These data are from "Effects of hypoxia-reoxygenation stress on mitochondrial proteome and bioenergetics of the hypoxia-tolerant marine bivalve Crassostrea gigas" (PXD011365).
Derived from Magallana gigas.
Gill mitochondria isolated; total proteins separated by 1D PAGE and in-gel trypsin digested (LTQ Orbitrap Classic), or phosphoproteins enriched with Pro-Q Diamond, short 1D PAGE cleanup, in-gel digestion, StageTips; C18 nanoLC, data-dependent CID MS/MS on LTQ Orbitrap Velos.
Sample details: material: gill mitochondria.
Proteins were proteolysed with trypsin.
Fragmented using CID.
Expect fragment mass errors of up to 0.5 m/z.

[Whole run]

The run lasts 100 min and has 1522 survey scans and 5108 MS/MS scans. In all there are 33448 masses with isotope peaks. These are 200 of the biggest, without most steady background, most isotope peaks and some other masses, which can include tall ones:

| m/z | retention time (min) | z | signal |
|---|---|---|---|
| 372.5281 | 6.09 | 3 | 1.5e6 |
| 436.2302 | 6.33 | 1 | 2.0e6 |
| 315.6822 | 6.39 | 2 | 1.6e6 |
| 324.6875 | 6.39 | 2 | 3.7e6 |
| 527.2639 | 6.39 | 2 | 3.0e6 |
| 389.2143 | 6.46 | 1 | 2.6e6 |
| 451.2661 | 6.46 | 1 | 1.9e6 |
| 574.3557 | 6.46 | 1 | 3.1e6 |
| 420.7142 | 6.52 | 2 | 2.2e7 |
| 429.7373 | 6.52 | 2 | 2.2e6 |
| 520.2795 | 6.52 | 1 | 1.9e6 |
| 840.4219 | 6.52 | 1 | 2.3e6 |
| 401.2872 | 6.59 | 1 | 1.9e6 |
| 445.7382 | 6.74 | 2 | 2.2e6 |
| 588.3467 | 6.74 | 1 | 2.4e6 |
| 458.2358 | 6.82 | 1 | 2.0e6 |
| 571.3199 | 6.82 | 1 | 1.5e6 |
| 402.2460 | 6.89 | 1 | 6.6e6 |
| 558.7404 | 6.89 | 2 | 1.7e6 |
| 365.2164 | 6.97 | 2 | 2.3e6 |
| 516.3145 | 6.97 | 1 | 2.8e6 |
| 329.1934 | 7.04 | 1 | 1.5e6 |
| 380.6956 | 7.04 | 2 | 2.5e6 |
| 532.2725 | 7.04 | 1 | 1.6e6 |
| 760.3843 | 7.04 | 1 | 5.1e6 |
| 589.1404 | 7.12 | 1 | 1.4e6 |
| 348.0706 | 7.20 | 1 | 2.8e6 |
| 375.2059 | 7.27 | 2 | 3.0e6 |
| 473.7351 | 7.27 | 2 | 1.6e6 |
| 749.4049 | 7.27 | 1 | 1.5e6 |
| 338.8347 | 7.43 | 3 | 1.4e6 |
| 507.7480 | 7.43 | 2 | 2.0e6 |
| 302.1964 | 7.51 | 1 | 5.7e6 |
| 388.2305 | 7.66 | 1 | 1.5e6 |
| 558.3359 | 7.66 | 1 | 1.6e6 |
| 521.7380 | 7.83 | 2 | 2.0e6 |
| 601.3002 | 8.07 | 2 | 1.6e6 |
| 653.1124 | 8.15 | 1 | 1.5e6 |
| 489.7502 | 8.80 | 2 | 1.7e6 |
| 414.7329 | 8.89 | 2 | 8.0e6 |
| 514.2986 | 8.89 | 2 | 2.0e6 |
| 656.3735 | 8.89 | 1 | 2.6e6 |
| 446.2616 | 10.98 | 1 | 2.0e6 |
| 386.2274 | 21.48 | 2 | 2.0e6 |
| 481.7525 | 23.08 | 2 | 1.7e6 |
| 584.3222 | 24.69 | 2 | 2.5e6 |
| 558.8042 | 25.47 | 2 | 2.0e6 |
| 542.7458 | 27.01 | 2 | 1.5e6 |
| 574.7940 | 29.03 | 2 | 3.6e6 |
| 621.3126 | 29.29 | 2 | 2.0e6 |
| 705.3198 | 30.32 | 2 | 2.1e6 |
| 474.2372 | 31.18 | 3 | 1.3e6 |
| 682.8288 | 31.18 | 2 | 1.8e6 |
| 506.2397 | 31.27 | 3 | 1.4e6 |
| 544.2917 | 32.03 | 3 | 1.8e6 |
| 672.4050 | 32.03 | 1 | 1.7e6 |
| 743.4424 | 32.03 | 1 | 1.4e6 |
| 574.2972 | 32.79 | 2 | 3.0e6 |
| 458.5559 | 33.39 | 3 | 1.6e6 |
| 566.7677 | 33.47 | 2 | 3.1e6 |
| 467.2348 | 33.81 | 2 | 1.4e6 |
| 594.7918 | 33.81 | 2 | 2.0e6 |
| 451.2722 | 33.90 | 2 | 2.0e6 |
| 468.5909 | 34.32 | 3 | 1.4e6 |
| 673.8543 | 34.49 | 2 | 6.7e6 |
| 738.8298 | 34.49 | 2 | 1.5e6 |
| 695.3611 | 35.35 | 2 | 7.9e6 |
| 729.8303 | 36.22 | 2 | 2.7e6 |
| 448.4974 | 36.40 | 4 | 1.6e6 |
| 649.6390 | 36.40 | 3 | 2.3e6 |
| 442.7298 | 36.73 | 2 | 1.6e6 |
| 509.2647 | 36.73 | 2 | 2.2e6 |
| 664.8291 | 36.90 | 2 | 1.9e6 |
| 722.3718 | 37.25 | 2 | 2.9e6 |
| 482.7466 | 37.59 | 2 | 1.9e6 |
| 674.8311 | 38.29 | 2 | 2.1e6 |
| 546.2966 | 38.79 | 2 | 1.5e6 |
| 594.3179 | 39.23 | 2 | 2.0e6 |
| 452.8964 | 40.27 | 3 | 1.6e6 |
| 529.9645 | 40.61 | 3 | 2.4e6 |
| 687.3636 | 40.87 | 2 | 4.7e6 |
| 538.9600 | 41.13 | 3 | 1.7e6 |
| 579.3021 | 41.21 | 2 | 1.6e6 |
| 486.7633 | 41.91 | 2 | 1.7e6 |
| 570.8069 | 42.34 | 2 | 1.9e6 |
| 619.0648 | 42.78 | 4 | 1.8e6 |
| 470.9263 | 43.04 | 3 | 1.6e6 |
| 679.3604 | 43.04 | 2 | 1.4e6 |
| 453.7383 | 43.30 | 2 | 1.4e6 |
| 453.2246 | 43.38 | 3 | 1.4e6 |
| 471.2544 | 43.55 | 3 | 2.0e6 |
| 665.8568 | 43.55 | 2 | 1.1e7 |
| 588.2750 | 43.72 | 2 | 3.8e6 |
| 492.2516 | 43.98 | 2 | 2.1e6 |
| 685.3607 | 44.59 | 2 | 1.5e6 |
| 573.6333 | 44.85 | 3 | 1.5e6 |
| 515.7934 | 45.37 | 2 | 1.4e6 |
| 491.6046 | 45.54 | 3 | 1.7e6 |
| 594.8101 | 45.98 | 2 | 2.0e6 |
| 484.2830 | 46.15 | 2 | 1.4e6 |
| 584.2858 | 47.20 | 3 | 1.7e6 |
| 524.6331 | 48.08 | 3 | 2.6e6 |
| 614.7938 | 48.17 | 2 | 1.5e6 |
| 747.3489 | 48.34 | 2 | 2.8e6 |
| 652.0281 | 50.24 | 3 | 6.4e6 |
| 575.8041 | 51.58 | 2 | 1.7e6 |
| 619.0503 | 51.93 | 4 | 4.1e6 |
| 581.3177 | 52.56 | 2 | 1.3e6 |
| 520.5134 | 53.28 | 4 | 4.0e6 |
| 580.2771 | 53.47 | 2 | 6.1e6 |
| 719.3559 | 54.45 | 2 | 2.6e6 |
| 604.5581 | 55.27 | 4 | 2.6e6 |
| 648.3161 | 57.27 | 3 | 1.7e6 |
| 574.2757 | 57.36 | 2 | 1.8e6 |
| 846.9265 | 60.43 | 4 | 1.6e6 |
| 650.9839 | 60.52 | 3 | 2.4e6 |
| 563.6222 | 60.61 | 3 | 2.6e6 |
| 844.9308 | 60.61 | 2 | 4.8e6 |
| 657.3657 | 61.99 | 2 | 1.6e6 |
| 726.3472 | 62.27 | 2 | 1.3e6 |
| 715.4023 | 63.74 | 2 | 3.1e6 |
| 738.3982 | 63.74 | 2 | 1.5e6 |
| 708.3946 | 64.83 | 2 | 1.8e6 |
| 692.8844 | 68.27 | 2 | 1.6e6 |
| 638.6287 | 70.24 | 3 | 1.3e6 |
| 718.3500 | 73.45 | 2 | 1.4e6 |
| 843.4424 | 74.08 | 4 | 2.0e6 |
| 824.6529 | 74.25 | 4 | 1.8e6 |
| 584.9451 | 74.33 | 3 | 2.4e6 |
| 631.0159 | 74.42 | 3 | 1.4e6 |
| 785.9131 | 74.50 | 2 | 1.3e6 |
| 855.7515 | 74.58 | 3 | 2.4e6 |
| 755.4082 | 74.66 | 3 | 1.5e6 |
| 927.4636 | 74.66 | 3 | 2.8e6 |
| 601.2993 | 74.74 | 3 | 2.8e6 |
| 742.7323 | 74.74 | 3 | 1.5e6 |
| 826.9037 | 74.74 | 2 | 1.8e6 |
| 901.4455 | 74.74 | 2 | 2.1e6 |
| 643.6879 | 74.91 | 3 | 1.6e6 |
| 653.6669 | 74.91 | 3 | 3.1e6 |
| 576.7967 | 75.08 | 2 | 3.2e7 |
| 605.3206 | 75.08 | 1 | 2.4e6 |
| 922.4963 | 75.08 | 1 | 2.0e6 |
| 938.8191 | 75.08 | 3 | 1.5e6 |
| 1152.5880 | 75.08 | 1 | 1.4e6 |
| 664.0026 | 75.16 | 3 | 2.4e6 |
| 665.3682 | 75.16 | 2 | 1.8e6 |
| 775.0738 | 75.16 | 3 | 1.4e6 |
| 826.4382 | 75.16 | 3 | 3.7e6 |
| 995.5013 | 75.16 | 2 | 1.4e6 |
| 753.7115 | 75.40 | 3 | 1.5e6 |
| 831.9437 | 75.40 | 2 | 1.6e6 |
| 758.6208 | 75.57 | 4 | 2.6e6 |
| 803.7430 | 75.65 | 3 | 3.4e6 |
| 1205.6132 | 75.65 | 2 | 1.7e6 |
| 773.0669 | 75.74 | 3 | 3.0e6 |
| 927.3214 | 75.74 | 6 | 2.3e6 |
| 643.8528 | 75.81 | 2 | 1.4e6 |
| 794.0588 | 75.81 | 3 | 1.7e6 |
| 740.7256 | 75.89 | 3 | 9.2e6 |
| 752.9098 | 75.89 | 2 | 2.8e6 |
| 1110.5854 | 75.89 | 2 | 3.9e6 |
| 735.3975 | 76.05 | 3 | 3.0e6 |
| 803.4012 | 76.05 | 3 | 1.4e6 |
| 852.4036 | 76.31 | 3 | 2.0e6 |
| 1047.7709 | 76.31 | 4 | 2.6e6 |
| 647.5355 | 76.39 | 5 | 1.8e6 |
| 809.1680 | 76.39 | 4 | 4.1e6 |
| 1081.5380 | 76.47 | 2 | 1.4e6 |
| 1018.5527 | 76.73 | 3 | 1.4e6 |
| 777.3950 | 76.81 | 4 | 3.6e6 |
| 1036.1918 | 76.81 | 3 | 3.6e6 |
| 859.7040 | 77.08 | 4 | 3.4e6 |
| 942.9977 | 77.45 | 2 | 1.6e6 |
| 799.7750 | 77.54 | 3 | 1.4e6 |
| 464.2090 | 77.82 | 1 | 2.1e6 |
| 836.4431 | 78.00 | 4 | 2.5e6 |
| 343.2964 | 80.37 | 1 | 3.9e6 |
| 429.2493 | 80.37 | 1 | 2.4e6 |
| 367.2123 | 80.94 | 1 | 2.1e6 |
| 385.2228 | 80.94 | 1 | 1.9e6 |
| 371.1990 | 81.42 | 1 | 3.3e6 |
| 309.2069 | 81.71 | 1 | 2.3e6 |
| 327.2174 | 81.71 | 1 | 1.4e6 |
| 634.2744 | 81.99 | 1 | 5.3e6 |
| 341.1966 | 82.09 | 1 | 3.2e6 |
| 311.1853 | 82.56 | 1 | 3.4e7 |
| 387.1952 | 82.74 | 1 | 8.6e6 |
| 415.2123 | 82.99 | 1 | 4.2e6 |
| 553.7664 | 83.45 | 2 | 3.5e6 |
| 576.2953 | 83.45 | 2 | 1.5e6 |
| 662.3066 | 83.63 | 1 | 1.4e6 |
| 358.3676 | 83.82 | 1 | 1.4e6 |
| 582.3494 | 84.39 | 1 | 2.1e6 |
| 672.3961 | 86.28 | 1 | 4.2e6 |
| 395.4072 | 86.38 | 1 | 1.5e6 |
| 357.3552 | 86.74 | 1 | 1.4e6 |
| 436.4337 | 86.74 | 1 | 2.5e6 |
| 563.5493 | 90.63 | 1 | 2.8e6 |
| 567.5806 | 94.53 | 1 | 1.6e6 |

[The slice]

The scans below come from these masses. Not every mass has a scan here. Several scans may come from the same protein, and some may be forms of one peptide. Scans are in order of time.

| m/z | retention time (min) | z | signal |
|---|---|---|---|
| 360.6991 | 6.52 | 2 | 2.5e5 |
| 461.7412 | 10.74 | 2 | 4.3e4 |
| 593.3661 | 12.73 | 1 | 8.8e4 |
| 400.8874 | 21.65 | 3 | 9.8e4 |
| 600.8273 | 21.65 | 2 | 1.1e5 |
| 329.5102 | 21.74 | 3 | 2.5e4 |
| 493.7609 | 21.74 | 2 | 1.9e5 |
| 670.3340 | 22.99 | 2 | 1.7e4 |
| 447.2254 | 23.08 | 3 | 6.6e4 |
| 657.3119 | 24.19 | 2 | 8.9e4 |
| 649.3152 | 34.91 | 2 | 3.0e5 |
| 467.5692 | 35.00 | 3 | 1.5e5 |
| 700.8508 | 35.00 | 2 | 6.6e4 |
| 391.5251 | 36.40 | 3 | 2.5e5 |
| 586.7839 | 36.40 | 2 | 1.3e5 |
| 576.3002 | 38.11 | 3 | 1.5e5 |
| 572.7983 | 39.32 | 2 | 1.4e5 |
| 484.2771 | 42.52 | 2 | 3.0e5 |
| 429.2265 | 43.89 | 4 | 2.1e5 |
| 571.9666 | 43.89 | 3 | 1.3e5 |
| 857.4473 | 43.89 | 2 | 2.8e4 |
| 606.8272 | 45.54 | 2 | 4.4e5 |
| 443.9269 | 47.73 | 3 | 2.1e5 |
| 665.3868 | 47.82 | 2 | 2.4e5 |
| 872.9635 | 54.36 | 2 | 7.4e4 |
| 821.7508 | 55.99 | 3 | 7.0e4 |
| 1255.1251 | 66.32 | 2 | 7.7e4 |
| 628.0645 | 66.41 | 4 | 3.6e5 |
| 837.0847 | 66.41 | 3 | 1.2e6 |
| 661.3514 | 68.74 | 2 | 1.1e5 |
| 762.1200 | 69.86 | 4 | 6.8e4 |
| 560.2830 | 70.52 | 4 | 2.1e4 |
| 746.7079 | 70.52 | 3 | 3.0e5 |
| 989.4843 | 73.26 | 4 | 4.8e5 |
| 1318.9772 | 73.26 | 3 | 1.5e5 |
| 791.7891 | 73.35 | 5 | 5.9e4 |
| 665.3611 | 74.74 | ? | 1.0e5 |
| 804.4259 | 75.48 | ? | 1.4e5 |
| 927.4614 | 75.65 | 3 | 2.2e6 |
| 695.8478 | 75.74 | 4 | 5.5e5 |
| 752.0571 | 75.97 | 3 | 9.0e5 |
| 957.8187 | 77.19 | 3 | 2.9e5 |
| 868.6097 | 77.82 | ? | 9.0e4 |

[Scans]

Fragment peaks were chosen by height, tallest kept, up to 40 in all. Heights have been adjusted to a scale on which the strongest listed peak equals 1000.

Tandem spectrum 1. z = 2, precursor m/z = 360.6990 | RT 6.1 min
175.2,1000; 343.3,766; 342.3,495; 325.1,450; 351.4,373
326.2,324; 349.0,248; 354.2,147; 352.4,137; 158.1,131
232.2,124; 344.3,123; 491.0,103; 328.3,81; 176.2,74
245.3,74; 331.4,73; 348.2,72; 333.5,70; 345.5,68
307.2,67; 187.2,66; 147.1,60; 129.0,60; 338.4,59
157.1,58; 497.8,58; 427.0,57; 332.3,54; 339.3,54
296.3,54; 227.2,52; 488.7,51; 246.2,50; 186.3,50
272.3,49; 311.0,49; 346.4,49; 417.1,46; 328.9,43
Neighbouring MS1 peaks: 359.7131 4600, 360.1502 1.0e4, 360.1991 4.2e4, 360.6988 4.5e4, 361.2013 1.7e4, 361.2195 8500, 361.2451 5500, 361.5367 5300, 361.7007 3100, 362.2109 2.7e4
Leading candidate: unknown

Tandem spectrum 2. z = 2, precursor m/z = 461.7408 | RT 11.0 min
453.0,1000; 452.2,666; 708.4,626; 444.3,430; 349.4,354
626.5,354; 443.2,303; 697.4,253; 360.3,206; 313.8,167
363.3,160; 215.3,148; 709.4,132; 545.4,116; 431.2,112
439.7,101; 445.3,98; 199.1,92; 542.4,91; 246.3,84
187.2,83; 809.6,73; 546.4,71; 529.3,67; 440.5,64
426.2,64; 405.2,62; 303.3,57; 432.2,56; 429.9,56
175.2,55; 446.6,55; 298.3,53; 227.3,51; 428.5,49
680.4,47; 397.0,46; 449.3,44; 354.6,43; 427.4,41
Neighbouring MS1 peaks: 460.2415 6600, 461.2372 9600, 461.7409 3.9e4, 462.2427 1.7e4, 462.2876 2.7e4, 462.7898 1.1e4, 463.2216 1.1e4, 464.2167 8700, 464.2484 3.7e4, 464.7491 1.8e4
Leading candidate: ITYNAGQR
Probability correct: 99%
Lower-ranked matches: nothing close
Peaks accounted for: 453.0 -> prec-H2O 2+ | 708.4 -> y6 | 360.3 -> y3 or b3-H2O | 215.3 -> b2 | 709.4 -> y6 isotope | 545.4 -> y5 | 431.2 -> y4 | 187.2 -> a2 | 809.6 -> y7 | 303.3 -> y2 | 175.2 -> y1

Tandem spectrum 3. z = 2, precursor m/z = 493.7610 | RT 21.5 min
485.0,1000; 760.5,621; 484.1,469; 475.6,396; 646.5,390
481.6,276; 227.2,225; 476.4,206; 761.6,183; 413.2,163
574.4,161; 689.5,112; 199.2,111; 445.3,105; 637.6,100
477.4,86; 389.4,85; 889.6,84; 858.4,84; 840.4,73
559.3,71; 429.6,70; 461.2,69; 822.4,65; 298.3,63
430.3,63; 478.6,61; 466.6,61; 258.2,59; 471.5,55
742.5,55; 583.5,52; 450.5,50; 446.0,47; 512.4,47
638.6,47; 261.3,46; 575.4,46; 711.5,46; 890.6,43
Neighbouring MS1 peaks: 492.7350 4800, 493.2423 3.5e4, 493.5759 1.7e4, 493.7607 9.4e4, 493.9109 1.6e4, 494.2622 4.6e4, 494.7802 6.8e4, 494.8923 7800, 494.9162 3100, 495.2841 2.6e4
Leading candidate: PEADVAKEK
Probability correct: 99%
Lower-ranked matches: nothing close
Peaks accounted for: 485.0 -> prec-H2O 2+ | 760.5 -> y7 | 227.2 -> b2 | 761.6 -> y7 isotope | 413.2 -> b4 | 574.4 -> y5 | 689.5 -> y6 | 199.2 -> a2 | 445.3 -> y8 2+ | 889.6 -> y8 | 840.4 -> b8 | 822.4 -> b8-H2O | 298.3 -> b3 | 258.2 -> y2-H2O | 742.5 -> y7-H2O | 583.5 -> b6 | 512.4 -> b5 | 575.4 -> y5 isotope | 711.5 -> b7 | 890.6 -> y8 isotope

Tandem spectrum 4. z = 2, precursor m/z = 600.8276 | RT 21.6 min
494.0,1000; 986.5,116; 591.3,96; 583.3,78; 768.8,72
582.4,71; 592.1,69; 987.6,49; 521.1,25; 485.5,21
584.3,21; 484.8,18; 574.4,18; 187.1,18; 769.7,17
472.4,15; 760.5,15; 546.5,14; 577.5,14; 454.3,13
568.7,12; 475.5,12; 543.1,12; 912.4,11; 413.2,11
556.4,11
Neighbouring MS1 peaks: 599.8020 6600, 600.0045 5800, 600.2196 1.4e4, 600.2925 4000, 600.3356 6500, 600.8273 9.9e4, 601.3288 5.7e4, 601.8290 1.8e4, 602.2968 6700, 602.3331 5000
Leading candidate: TIPEADVAKEK
Probability correct: 90%
Lower-ranked matches: nothing close
Peaks accounted for: 494.0 -> y9 2+ | 986.5 -> y9 | 987.6 -> y9 isotope

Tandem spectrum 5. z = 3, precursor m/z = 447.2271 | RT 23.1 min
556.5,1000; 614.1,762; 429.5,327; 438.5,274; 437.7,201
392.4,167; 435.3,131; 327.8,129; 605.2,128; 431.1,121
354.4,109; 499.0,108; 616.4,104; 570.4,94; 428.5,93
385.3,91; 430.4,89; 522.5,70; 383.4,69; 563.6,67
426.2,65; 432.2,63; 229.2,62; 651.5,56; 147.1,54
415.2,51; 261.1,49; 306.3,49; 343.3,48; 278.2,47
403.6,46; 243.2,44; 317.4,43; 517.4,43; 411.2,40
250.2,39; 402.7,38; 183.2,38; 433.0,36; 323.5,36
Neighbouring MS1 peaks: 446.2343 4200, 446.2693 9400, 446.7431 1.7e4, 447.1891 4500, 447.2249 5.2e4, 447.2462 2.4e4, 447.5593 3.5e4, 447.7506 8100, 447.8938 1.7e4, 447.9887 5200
Leading candidate: IDDNVEPERPR
Probability correct: 98%
Lower-ranked matches: nothing close
Peaks accounted for: 556.5 -> y9 2+ | 614.1 -> y10 2+ | 392.4 -> y6 2+ or b7 2+ | 327.8 -> y5 2+ | 499.0 -> y8 2+ | 229.2 -> b2 | 411.2 -> y3-NH3

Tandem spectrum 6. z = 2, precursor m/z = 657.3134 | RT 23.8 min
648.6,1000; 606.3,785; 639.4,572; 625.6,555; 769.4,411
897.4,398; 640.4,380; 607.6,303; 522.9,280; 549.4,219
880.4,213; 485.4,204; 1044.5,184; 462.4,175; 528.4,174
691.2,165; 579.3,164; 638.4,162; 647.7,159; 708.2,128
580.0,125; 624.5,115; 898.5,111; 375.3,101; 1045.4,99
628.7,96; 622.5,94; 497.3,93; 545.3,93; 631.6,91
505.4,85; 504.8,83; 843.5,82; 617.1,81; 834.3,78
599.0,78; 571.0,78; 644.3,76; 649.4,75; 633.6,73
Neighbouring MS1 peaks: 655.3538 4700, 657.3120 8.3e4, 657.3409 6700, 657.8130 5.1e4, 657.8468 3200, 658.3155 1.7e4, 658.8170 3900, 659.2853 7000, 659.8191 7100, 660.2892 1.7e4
Leading candidate: VGLM[Oxidation]QYGSSNNK
Probability correct: 99%
Lower-ranked matches: nothing close
Peaks accounted for: 648.6 -> prec-H2O 2+ | 606.3 -> y6 | 769.4 -> y7 | 897.4 -> y8 | 522.9 -> y9 2+ | 549.4 -> y5 | 880.4 -> y8-NH3 | 1044.5 -> y9 | 462.4 -> y4 | 528.4 -> b5-NH3 | 691.2 -> b6-NH3 | 579.3 -> y10 2+ | 708.2 -> b6 | 898.5 -> y8 isotope | 375.3 -> y3 | 1045.4 -> y9 isotope | 545.3 -> b5 | 834.3 -> b8-H2O | 599.0 -> y11-H2O 2+

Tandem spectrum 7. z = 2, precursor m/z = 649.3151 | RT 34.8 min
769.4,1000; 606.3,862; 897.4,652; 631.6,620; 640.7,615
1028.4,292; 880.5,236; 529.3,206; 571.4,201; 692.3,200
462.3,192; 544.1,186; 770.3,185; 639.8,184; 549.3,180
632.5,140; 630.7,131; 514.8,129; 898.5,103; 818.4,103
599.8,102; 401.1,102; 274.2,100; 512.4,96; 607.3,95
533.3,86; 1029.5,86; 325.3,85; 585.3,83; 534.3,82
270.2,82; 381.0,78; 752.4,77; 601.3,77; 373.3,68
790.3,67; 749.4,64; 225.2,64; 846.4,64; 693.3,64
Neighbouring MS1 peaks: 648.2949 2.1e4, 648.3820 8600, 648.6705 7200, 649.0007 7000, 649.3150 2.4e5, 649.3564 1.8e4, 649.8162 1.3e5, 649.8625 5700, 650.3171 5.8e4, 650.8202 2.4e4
Compared with scan 6, the neutral mass is about 16.00 Da lighter. Recurring here: scan 6's y4, y5, y6, y7 and y8. Moved by the same mass, divided by the ion's charge: scan 6's b5 to 529.3, b6 to 692.3, y9 to 1028.4, y9 2+ to 514.8, y10 2+ to 571.4.
Leading candidate: VGLMQYGSSNNK
Probability correct: 99%
Lower-ranked matches: nothing close
Peaks accounted for: 769.4 -> y7 | 606.3 -> y6 | 897.4 -> y8 | 640.7 -> prec-H2O 2+ | 1028.4 -> y9 | 880.5 -> y8-NH3 | 529.3 -> b5 | 571.4 -> y10 2+ | 692.3 -> b6 | 462.3 -> y4 | 770.3 -> y7 isotope | 549.3 -> y5 | 514.8 -> y9 2+ | 898.5 -> y8 isotope | 818.4 -> b8-H2O | 599.8 -> y11 2+ | 401.1 -> b4 | 512.4 -> b5-NH3 | 607.3 -> y6 isotope | 1029.5 -> y9 isotope | 270.2 -> b3 | 752.4 -> y7-NH3 | 373.3 -> a4 | 749.4 -> b7 | 693.3 -> b6 isotope

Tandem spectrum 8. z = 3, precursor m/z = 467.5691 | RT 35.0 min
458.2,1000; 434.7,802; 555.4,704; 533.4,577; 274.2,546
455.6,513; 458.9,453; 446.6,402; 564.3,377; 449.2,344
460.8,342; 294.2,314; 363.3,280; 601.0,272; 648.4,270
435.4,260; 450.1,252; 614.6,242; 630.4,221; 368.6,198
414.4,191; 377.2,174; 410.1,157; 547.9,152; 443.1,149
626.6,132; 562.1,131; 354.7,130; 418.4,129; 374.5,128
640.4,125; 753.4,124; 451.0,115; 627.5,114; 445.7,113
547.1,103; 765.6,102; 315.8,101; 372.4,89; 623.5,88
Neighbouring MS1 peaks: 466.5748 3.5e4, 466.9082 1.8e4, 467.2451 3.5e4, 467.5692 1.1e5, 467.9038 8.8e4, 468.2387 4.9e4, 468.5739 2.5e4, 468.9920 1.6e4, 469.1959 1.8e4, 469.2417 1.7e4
Leading candidate: FLHGANIDSGDVR
Probability correct: 99%
Lower-ranked matches: nothing close
Peaks accounted for: 434.7 -> b8 2+ | 533.4 -> y5 | 274.2 -> y2 | 564.3 -> b11 2+ | 648.4 -> y6 | 377.2 -> b7 2+ | 640.4 -> b6 | 753.4 -> b7 | 372.4 -> y3-NH3 or y7-H2O 2+

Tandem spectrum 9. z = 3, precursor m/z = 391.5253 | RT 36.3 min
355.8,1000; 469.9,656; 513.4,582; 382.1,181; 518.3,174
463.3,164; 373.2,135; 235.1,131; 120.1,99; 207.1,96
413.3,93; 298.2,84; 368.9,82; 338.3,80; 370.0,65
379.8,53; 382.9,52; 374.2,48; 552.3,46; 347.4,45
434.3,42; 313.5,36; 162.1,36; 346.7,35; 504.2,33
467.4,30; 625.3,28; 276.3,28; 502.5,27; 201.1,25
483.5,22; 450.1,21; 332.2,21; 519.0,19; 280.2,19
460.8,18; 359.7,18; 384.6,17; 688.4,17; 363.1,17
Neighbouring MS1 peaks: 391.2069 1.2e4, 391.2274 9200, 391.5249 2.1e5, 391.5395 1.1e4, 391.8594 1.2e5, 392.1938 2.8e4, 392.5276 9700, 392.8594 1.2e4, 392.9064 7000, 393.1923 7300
Leading candidate: FSIDDKEYR
Probability correct: 99%
Lower-ranked matches: nothing close
Peaks accounted for: 355.8 -> y5 2+ | 469.9 -> y7 2+ | 513.4 -> y8 2+ | 463.3 -> b4 | 235.1 -> b2 | 120.1 -> imm. F | 207.1 -> a2 | 413.3 -> y6 2+ | 298.2 -> y4 2+ | 338.3 -> y2 | 467.4 -> y3

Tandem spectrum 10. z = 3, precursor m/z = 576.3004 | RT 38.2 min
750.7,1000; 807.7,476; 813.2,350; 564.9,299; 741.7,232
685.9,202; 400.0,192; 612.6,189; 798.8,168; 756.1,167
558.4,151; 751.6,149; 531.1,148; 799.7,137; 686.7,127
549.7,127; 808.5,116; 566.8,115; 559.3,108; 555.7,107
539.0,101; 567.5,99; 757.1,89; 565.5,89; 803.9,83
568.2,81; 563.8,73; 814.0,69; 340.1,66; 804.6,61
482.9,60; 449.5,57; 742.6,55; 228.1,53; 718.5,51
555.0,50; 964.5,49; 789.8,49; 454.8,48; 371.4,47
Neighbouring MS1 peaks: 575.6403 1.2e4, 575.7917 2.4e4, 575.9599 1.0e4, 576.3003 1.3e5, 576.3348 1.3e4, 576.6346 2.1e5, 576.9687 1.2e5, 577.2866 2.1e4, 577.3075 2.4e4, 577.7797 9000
Leading candidate: LNEM[Oxidation]YYVGPIQQKK
Probability correct: 99%
Lower-ranked matches: nothing close
Peaks accounted for: 750.7 -> y12 2+ | 807.7 -> y13 2+ | 741.7 -> y6 | 685.9 -> y11 2+ | 400.0 -> y7 2+ | 612.6 -> y10 2+ | 798.8 -> y7 or y13-H2O 2+ | 531.1 -> y9 2+ | 539.0 -> y13 3+ | 449.5 -> y8 2+ | 742.6 -> y6 isotope | 228.1 -> b2 | 371.4 -> y6 2+

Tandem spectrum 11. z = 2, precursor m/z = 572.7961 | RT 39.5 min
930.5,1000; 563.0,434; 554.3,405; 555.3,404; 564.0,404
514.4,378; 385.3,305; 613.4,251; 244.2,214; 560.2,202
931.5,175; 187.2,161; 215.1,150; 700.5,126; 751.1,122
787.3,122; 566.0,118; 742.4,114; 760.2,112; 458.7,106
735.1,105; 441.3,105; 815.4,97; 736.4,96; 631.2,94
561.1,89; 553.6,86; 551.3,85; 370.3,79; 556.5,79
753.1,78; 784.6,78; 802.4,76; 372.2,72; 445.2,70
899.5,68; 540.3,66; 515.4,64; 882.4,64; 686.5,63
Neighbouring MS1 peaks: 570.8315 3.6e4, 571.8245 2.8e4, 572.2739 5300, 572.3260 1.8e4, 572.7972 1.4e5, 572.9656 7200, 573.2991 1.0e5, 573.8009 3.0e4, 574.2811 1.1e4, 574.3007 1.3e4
Leading candidate: TIDDSVEPLR
Probability correct: 99%
Lower-ranked matches: nothing close
Peaks accounted for: 930.5 -> y8 | 514.4 -> y4 | 385.3 -> y3 | 613.4 -> y5 | 931.5 -> y8 isotope | 187.2 -> a2 | 215.1 -> b2 | 700.5 -> y6 | 742.4 -> b7-H2O | 760.2 -> b7 | 815.4 -> y7 | 631.2 -> b6 | 445.2 -> b4 | 515.4 -> y4 isotope

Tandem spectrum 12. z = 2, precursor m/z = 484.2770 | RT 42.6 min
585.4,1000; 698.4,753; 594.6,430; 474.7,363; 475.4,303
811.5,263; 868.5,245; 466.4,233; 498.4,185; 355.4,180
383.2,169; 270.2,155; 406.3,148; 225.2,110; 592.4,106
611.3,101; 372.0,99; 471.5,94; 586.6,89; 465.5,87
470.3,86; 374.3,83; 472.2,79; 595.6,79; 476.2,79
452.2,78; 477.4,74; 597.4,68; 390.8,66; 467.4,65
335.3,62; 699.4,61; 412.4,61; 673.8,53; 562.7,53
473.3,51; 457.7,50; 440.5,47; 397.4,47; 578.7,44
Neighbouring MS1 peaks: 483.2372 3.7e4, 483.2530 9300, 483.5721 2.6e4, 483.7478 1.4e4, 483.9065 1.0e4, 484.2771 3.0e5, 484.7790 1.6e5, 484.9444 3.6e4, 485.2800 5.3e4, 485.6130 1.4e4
Leading candidate: VGLLSYSTK
Probability correct: 99%
Lower-ranked matches: nothing close
Peaks accounted for: 585.4 -> y5 | 698.4 -> y6 | 811.5 -> y7 | 868.5 -> y8 | 498.4 -> y4 | 383.2 -> b4 | 270.2 -> b3 | 406.3 -> y7 2+ | 586.6 -> y5 isotope | 470.3 -> b5 | 452.2 -> b5-H2O | 335.3 -> y3 | 699.4 -> y6 isotope

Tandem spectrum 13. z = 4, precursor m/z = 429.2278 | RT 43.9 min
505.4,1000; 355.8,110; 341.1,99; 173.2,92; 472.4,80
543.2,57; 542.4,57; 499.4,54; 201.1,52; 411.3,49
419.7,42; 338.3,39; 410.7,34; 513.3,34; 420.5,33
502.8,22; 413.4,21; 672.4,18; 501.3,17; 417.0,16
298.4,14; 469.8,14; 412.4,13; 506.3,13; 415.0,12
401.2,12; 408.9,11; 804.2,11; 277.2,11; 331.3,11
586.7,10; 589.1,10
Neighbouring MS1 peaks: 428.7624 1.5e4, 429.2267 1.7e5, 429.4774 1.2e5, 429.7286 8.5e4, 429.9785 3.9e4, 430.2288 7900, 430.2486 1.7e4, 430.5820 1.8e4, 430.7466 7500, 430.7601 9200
Relative to scan 9, this peptide measures about 541.33 Da heavier. Shared peaks include scan 9's y2, y5 2+, y6 2+ and y8 2+.
Leading candidate: SLVNKFSIDDKEYR
Probability correct: 99%
Lower-ranked matches: nothing close
Peaks accounted for: 505.4 -> y12 3+ | 355.8 -> y5 2+ | 173.2 -> a2 | 472.4 -> y11 3+ | 543.2 -> y13 3+ | 542.4 -> b5 | 201.1 -> b2 | 338.3 -> y2 | 513.3 -> y8 2+ | 502.8 -> b9 2+ | 413.4 -> y6 2+

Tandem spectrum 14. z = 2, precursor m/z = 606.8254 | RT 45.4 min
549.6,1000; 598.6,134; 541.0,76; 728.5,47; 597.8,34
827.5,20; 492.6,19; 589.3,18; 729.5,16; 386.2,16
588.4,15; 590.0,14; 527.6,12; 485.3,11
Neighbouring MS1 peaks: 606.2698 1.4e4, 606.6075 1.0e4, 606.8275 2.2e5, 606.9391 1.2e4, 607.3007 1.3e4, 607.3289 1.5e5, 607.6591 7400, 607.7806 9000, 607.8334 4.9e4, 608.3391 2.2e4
Leading candidate: DNRVPQLTNR
Probability correct: 85%
Lower-ranked matches: something unlisted [15%]
Peaks accounted for: 549.6 -> y9 2+ | 728.5 -> y6 | 597.8 -> prec-H2O 2+ | 827.5 -> y7 | 729.5 -> y6 isotope

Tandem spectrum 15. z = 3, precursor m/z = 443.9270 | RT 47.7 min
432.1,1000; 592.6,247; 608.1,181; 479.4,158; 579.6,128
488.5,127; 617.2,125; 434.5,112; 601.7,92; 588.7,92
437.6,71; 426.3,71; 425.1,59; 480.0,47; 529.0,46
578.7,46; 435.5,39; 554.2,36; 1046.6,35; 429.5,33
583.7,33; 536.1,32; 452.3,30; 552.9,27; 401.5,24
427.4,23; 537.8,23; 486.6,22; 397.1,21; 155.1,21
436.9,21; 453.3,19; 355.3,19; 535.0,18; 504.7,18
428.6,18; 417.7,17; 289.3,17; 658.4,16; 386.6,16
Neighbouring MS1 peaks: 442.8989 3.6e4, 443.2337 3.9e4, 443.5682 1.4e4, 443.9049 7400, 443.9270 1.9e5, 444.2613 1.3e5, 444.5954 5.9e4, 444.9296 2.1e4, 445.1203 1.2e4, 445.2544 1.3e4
Leading candidate: PGTVPRPEIVHK
Probability correct: 99%
Lower-ranked matches: nothing close
Peaks accounted for: 592.6 -> b11 2+ | 608.1 -> y11-H2O 2+ or b6 | 479.4 -> y4-NH3 or y8-H2O 2+ | 579.6 -> y10-H2O 2+ | 488.5 -> y8 2+ | 617.2 -> y11 2+ | 588.7 -> y10 2+ | 529.0 -> y9-H2O 2+ | 1046.6 -> b10 | 452.3 -> b5 | 537.8 -> y9 2+ | 155.1 -> b2 | 355.3 -> b4

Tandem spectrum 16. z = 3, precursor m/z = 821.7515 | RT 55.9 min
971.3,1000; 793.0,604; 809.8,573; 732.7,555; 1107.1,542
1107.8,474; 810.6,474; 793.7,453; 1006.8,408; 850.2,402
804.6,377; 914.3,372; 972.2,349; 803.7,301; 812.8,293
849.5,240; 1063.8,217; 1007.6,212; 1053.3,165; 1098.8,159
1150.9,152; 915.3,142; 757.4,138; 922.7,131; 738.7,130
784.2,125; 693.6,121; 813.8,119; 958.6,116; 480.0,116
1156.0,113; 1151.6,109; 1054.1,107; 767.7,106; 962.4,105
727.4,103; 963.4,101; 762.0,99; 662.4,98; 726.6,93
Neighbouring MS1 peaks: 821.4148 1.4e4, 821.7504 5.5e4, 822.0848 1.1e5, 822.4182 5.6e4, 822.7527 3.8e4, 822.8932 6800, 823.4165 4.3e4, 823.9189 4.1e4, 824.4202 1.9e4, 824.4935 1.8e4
Leading candidate: YSSNANEIAQLNSLPMKNDVVR
Probability correct: 99%
Lower-ranked matches: nothing close
Peaks accounted for: 971.3 -> y17 2+ | 793.0 -> y14 2+ | 1107.1 -> y20 2+ | 1006.8 -> y18 2+ | 914.3 -> y16 2+ | 849.5 -> y15 2+ | 1063.8 -> y19 2+ | 1150.9 -> y21 2+ | 757.4 -> y13 2+ | 738.7 -> y20 3+ | 693.6 -> y12 2+ | 958.6 -> y8 | 480.0 -> y8 2+ | 767.7 -> y21 3+

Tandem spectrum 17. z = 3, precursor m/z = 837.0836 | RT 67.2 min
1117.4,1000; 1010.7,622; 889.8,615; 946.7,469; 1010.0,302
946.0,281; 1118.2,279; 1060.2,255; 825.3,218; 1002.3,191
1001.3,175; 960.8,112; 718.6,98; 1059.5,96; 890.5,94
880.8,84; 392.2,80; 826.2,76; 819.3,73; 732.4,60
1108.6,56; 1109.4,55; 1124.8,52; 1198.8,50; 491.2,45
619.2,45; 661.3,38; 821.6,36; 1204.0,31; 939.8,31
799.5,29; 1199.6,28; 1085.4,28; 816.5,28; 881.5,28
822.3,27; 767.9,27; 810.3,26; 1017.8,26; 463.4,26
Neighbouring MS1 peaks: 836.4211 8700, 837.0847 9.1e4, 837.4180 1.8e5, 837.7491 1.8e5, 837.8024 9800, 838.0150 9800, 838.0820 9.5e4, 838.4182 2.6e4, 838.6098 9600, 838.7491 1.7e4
Leading candidate: LYDVQIENVDLQLENNYRDR
Probability correct: 99%
Lower-ranked matches: nothing close
Peaks accounted for: 1117.4 -> y18 2+ | 889.8 -> y14 2+ | 1010.0 -> y16 2+ | 946.0 -> y15 2+ | 825.3 -> y13 2+ | 1001.3 -> y16-H2O 2+ or y16-NH3 2+ | 718.6 -> y11 2+ | 1059.5 -> y17 2+ | 880.8 -> y14-H2O 2+ or y14-NH3 2+ | 392.2 -> b3 | 819.3 -> y6-H2O | 732.4 -> b6 | 1198.8 -> y19 2+ | 491.2 -> b4 | 619.2 -> b5 | 799.5 -> y19 3+ | 767.9 -> y12 2+

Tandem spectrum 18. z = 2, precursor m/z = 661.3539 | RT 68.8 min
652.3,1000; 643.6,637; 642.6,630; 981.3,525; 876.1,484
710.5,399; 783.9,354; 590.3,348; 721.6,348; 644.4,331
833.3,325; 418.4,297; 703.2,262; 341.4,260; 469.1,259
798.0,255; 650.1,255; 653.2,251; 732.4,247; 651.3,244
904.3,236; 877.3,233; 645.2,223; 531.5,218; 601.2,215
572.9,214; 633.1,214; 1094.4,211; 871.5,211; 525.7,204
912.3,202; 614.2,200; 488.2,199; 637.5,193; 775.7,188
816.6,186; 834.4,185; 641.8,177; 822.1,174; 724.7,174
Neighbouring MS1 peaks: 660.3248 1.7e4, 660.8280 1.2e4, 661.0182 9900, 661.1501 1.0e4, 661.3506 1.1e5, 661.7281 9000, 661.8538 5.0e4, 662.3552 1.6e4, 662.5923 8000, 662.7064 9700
Leading candidate: NLIFLMTANER
Probability correct: 99%
Lower-ranked matches: nothing close
Peaks accounted for: 652.3 -> prec-H2O 2+ | 981.3 -> y8 | 590.3 -> y5 | 721.6 -> y6 | 833.3 -> b7 | 418.4 -> y3 | 341.4 -> b3 | 732.4 -> b6 | 904.3 -> b8 | 601.2 -> b5 | 1094.4 -> y9 | 488.2 -> b4 | 816.6 -> b7-NH3 or y7-H2O

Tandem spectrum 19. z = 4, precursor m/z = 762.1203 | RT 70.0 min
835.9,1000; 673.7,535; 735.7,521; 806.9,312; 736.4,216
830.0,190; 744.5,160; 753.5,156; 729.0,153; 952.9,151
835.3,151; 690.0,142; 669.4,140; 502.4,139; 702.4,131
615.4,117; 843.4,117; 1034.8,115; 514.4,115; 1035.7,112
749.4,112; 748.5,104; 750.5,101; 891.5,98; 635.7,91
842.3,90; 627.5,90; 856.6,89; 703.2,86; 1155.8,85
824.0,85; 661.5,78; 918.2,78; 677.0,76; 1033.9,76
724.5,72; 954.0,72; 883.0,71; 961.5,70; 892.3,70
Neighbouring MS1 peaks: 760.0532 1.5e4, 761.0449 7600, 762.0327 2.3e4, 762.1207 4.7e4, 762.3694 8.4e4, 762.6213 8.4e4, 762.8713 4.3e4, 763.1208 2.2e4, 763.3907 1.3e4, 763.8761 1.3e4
Leading candidate: [Gln->pyro-Glu]-QEDWSNVHYLTRPDLSQQEKQWFK
Probability correct: 90%
Lower-ranked matches: nothing close
Peaks accounted for: 835.9 -> y20 3+ | 735.7 -> y17 3+ | 736.4 -> y5 | 952.9 -> y15 2+ | 690.0 -> y16 3+ | 635.7 -> y15 3+ | 842.3 -> b7 | 1155.8 -> b19 2+ | 661.5 -> y10 2+ | 918.2 -> b22 3+ | 1033.9 -> y16 2+

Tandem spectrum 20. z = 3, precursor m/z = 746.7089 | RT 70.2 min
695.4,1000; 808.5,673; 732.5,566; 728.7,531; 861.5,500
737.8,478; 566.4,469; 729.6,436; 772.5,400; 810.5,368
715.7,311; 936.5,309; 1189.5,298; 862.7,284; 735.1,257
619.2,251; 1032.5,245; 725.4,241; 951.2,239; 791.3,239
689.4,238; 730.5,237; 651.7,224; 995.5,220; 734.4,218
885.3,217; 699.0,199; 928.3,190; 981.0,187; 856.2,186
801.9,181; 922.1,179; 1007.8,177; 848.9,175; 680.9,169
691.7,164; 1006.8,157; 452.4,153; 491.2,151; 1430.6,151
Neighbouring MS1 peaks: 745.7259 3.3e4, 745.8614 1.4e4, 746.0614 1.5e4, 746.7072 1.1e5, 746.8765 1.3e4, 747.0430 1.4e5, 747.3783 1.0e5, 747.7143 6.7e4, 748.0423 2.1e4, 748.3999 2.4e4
Against scan 17, this peptide measures about 271.12 Da lighter. Shared peaks include that scan's b4 and b6. Moved by the same mass, divided by the ion's charge: that scan's y13 2+ to 689.4 (y11 2+ here), y15 2+ to 810.5 (y13 2+ here).
Leading candidate: LYDVQIENVDLQLENNYR
Probability correct: 99%
Lower-ranked matches: nothing close
Peaks accounted for: 695.4 -> y5 | 808.5 -> y6 | 732.5 -> b6 | 861.5 -> b7 | 566.4 -> y4 | 772.5 -> b13 2+ | 810.5 -> y13 2+ | 715.7 -> b12 2+ | 936.5 -> y7 | 862.7 -> b7 isotope | 1032.5 -> b17 2+ or y8-NH3 | 951.2 -> b16 2+ | 689.4 -> y11 2+ | 885.3 -> b15-H2O 2+ | 452.4 -> y3 | 491.2 -> b4

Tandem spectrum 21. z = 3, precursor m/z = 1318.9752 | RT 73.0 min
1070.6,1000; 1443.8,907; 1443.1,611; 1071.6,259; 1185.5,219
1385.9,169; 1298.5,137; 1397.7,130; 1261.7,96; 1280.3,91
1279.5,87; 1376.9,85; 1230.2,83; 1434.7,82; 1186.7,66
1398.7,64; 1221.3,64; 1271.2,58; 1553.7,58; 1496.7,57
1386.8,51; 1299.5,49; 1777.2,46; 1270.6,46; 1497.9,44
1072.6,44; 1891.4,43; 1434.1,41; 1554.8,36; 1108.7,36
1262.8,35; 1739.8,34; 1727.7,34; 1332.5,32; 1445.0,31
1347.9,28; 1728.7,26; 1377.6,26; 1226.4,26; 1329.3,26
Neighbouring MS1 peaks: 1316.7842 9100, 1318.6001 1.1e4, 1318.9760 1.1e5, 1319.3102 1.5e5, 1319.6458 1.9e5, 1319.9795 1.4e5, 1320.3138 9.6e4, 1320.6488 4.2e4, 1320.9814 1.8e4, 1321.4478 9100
Leading candidate: NTTSVQATGSKGEAPLWNEEDGWVVLDPPSDTAVVER
Probability correct: 90%
Lower-ranked matches: nothing close
Peaks accounted for: 1070.6 -> y10 | 1443.1 -> b27 2+ | 1071.6 -> y10 isotope | 1185.5 -> y11 | 1385.9 -> b26 2+ | 1298.5 -> y12 | 1397.7 -> y13 | 1261.7 -> b13 | 1279.5 -> b24 2+ | 1376.9 -> b26-H2O 2+ | 1230.2 -> b23 2+ | 1186.7 -> y11 isotope | 1398.7 -> y13 isotope | 1496.7 -> y14 | 1299.5 -> y12 isotope | 1497.9 -> y14 isotope | 1108.7 -> b21 2+ | 1262.8 -> b13 isotope | 1739.8 -> y16 | 1332.5 -> b14 | 1347.9 -> y24 2+ | 1329.3 -> b25 2+

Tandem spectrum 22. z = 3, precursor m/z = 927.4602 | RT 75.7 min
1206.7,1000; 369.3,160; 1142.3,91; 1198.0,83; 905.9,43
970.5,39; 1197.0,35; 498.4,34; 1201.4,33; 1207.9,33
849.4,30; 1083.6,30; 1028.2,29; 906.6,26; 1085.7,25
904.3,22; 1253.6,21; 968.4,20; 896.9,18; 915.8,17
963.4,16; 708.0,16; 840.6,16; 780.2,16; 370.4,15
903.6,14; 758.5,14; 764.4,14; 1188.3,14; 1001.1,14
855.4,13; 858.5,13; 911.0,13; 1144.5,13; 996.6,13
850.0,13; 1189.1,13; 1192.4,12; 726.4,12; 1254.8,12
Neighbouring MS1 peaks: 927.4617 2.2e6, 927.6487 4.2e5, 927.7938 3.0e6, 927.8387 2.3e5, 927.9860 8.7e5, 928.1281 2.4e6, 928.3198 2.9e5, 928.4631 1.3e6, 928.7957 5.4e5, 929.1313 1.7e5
Leading candidate: EGDRPIDESTSNILGLIDEDIEPPR
Probability correct: 99%
Lower-ranked matches: nothing close
Peaks accounted for: 1206.7 -> b22 2+ | 369.3 -> y3 | 1142.3 -> b21 2+ | 1198.0 -> b22-H2O 2+ or b22-NH3 2+ | 905.9 -> b17 2+ | 970.5 -> y8 | 498.4 -> y4 | 849.4 -> b16 2+ | 1083.6 -> y9 | 1028.2 -> b19 2+ | 1085.7 -> b20 2+ | 1253.6 -> y11 | 370.4 -> y3 isotope | 1254.8 -> y11 isotope

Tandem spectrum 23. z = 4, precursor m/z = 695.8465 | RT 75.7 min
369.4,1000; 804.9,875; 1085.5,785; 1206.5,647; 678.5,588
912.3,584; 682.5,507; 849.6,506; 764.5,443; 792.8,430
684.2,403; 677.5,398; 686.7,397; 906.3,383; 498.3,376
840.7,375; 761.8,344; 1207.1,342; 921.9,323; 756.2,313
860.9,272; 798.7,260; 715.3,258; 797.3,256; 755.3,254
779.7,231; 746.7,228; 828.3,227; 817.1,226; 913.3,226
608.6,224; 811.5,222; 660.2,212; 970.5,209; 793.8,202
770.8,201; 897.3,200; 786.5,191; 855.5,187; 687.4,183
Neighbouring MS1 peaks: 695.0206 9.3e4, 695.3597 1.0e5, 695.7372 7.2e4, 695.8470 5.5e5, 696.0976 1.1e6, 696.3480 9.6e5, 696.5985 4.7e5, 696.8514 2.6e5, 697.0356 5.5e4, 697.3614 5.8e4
The same neutral mass as scan 22, at another charge and at about the same time. Shared peaks include scan 22's b16 2+, b17 2+, b20 2+, b22 2+, y3, y4 and y8.
Leading candidate: EGDRPIDESTSNILGLIDEDIEPPR
Probability correct: 99%
Lower-ranked matches: nothing close
Peaks accounted for: 369.4 -> y3 | 1085.5 -> b20 2+ | 1206.5 -> b22 2+ | 912.3 -> b8 | 849.6 -> b16 2+ | 764.5 -> b14 2+ | 792.8 -> b15 2+ | 684.2 -> y12 2+ | 906.3 -> b17 2+ | 498.3 -> y4 | 840.7 -> y15 2+ or b16-H2O 2+ | 797.3 -> y14 2+ | 755.3 -> b14-H2O 2+ or a7 | 913.3 -> b8 isotope | 970.5 -> y8 | 855.5 -> y7

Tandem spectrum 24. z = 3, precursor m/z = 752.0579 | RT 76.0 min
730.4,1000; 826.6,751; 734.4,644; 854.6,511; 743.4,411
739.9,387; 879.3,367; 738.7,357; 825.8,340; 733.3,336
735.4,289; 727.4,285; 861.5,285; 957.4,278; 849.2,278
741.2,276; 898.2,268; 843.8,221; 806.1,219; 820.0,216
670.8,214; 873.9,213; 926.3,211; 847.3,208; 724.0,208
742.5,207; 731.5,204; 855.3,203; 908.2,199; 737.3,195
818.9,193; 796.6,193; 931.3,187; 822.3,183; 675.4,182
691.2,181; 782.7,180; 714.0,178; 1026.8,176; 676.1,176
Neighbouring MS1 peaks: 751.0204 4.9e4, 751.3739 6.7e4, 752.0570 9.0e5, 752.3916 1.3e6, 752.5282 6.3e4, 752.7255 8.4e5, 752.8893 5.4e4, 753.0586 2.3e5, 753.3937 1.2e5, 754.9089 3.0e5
Leading candidate: NLIVLFTGVDQSANPYEAFR
Probability correct: 60%
Lower-ranked matches: something unlisted [40%]
Peaks accounted for: 727.4 -> y13 2+ | 957.4 -> y17 2+ or b9 | 908.2 -> y16 2+

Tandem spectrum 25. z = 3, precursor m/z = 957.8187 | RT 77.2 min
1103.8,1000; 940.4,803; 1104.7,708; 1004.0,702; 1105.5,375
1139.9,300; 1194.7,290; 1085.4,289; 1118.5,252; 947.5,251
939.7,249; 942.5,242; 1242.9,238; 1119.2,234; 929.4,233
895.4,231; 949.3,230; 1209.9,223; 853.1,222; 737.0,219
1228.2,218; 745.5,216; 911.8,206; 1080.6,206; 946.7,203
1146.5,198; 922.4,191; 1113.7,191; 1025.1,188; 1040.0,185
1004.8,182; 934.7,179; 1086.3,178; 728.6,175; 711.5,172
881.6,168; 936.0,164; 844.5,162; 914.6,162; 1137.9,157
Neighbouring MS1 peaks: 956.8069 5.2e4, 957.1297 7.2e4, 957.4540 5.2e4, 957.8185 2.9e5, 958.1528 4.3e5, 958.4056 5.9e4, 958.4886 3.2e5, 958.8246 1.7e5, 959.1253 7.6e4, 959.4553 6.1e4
Leading candidate: no reliable match

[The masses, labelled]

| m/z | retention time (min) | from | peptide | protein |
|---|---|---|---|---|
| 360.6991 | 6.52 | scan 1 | unknown | - |
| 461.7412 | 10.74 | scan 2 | ITYNAGQR | Collagen alpha-3(VI) chain (A0A8W8KTL2) |
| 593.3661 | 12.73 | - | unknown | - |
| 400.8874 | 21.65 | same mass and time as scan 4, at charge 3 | TIPEADVAKEK | Collagen alpha-3(VI) chain (A0A8W8KTL2) |
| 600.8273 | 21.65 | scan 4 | TIPEADVAKEK | Collagen alpha-3(VI) chain (A0A8W8KTL2) |
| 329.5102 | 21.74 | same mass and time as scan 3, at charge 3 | PEADVAKEK | Collagen alpha-3(VI) chain (A0A8W8KTL2) |
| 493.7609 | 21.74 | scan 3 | PEADVAKEK | Collagen alpha-3(VI) chain (A0A8W8KTL2) |
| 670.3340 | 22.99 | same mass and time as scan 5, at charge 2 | IDDNVEPERPR | Collagen alpha-3(VI) chain (A0A8W8KTL2) |
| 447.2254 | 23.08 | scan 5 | IDDNVEPERPR | Collagen alpha-3(VI) chain (A0A8W8KTL2) |
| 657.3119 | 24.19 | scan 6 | VGLM[Oxidation]QYGSSNNK | Collagen alpha-3(VI) chain (A0A8W8KTL2) |
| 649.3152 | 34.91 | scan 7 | VGLMQYGSSNNK | Collagen alpha-3(VI) chain (A0A8W8KTL2) |
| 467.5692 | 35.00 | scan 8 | FLHGANIDSGDVR | Collagen alpha-3(VI) chain (A0A8W8KTL2) |
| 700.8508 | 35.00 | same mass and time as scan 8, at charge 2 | FLHGANIDSGDVR | Collagen alpha-3(VI) chain (A0A8W8KTL2) |
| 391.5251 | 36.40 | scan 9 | FSIDDKEYR | Collagen alpha-3(VI) chain (A0A8W8KTL2) |
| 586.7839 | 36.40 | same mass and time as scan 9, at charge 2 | FSIDDKEYR | Collagen alpha-3(VI) chain (A0A8W8KTL2) |
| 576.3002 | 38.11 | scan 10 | LNEM[Oxidation]YYVGPIQQKK | ATP synthase subunit b (A0A8W8J0D1) |
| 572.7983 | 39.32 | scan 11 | TIDDSVEPLR | Collagen alpha-3(VI) chain (A0A8W8KTL2) |
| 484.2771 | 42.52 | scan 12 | VGLLSYSTK | Collagen alpha-3(VI) chain (A0A8W8KTL2) |
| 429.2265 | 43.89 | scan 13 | SLVNKFSIDDKEYR | Collagen alpha-3(VI) chain (A0A8W8KTL2) |
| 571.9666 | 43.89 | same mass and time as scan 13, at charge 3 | SLVNKFSIDDKEYR | Collagen alpha-3(VI) chain (A0A8W8KTL2) |
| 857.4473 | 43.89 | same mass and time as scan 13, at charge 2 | SLVNKFSIDDKEYR | Collagen alpha-3(VI) chain (A0A8W8KTL2) |
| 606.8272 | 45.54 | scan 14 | DNRVPQLTNR | ATP synthase subunit b (A0A8W8J0D1) |
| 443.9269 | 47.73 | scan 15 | PGTVPRPEIVHK | ATP synthase subunit b (A0A8W8J0D1) |
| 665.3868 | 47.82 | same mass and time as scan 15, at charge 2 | PGTVPRPEIVHK | ATP synthase subunit b (A0A8W8J0D1) |
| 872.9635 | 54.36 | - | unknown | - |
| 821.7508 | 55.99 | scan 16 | YSSNANEIAQLNSLPMKNDVVR | a variant or close relative of Collagen alpha-3(VI) chain (A0A8W8KTL2) |
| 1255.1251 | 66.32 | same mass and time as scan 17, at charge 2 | LYDVQIENVDLQLENNYRDR | ATP synthase subunit b (A0A8W8J0D1) |
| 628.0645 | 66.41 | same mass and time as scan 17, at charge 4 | LYDVQIENVDLQLENNYRDR | ATP synthase subunit b (A0A8W8J0D1) |
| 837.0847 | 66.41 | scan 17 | LYDVQIENVDLQLENNYRDR | ATP synthase subunit b (A0A8W8J0D1) |
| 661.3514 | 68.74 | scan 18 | NLIFLMTANER | Collagen alpha-3(VI) chain (A0A8W8KTL2) |
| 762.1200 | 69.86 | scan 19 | [Gln->pyro-Glu]-QEDWSNVHYLTRPDLSQQEKQWFK | ATP synthase subunit b (A0A8W8J0D1) |
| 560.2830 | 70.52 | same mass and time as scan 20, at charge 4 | LYDVQIENVDLQLENNYR | ATP synthase subunit b (A0A8W8J0D1) |
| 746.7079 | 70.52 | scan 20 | LYDVQIENVDLQLENNYR | ATP synthase subunit b (A0A8W8J0D1) |
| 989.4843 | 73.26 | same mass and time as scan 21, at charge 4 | NTTSVQATGSKGEAPLWNEEDGWVVLDPPSDTAVVER | ATP synthase subunit b (A0A8W8J0D1) |
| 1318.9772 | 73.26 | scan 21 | NTTSVQATGSKGEAPLWNEEDGWVVLDPPSDTAVVER | ATP synthase subunit b (A0A8W8J0D1) |
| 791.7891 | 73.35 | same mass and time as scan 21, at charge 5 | NTTSVQATGSKGEAPLWNEEDGWVVLDPPSDTAVVER | ATP synthase subunit b (A0A8W8J0D1) |
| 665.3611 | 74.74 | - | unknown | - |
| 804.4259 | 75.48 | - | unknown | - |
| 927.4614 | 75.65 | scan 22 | EGDRPIDESTSNILGLIDEDIEPPR | Collagen alpha-3(VI) chain (A0A8W8KTL2) |
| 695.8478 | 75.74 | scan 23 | EGDRPIDESTSNILGLIDEDIEPPR | Collagen alpha-3(VI) chain (A0A8W8KTL2) |
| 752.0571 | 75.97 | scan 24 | NLIVLFTGVDQSANPYEAFR (uncertain) | Collagen alpha-3(VI) chain (A0A8W8KTL2), if the peptide is right |
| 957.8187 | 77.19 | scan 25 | unknown | - |
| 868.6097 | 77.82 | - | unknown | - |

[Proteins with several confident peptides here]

- Scans 2, 3, 4, 5, 6, 7, 8, 9, 11, 12, 13, 16, 18, 22 and 23: 13 peptides of Collagen alpha-3(VI) chain (A0A8W8KTL2, Magallana gigas) or of its close relatives. Scan 24 may belong here too.
- Scans 10, 14, 15, 17, 19, 20 and 21: 7 peptides of ATP synthase subunit b (A0A8W8J0D1, Magallana gigas). These scans cover residues 32-68, 72-95, 180-191, 256-279 and 302-321 of its 388 residues.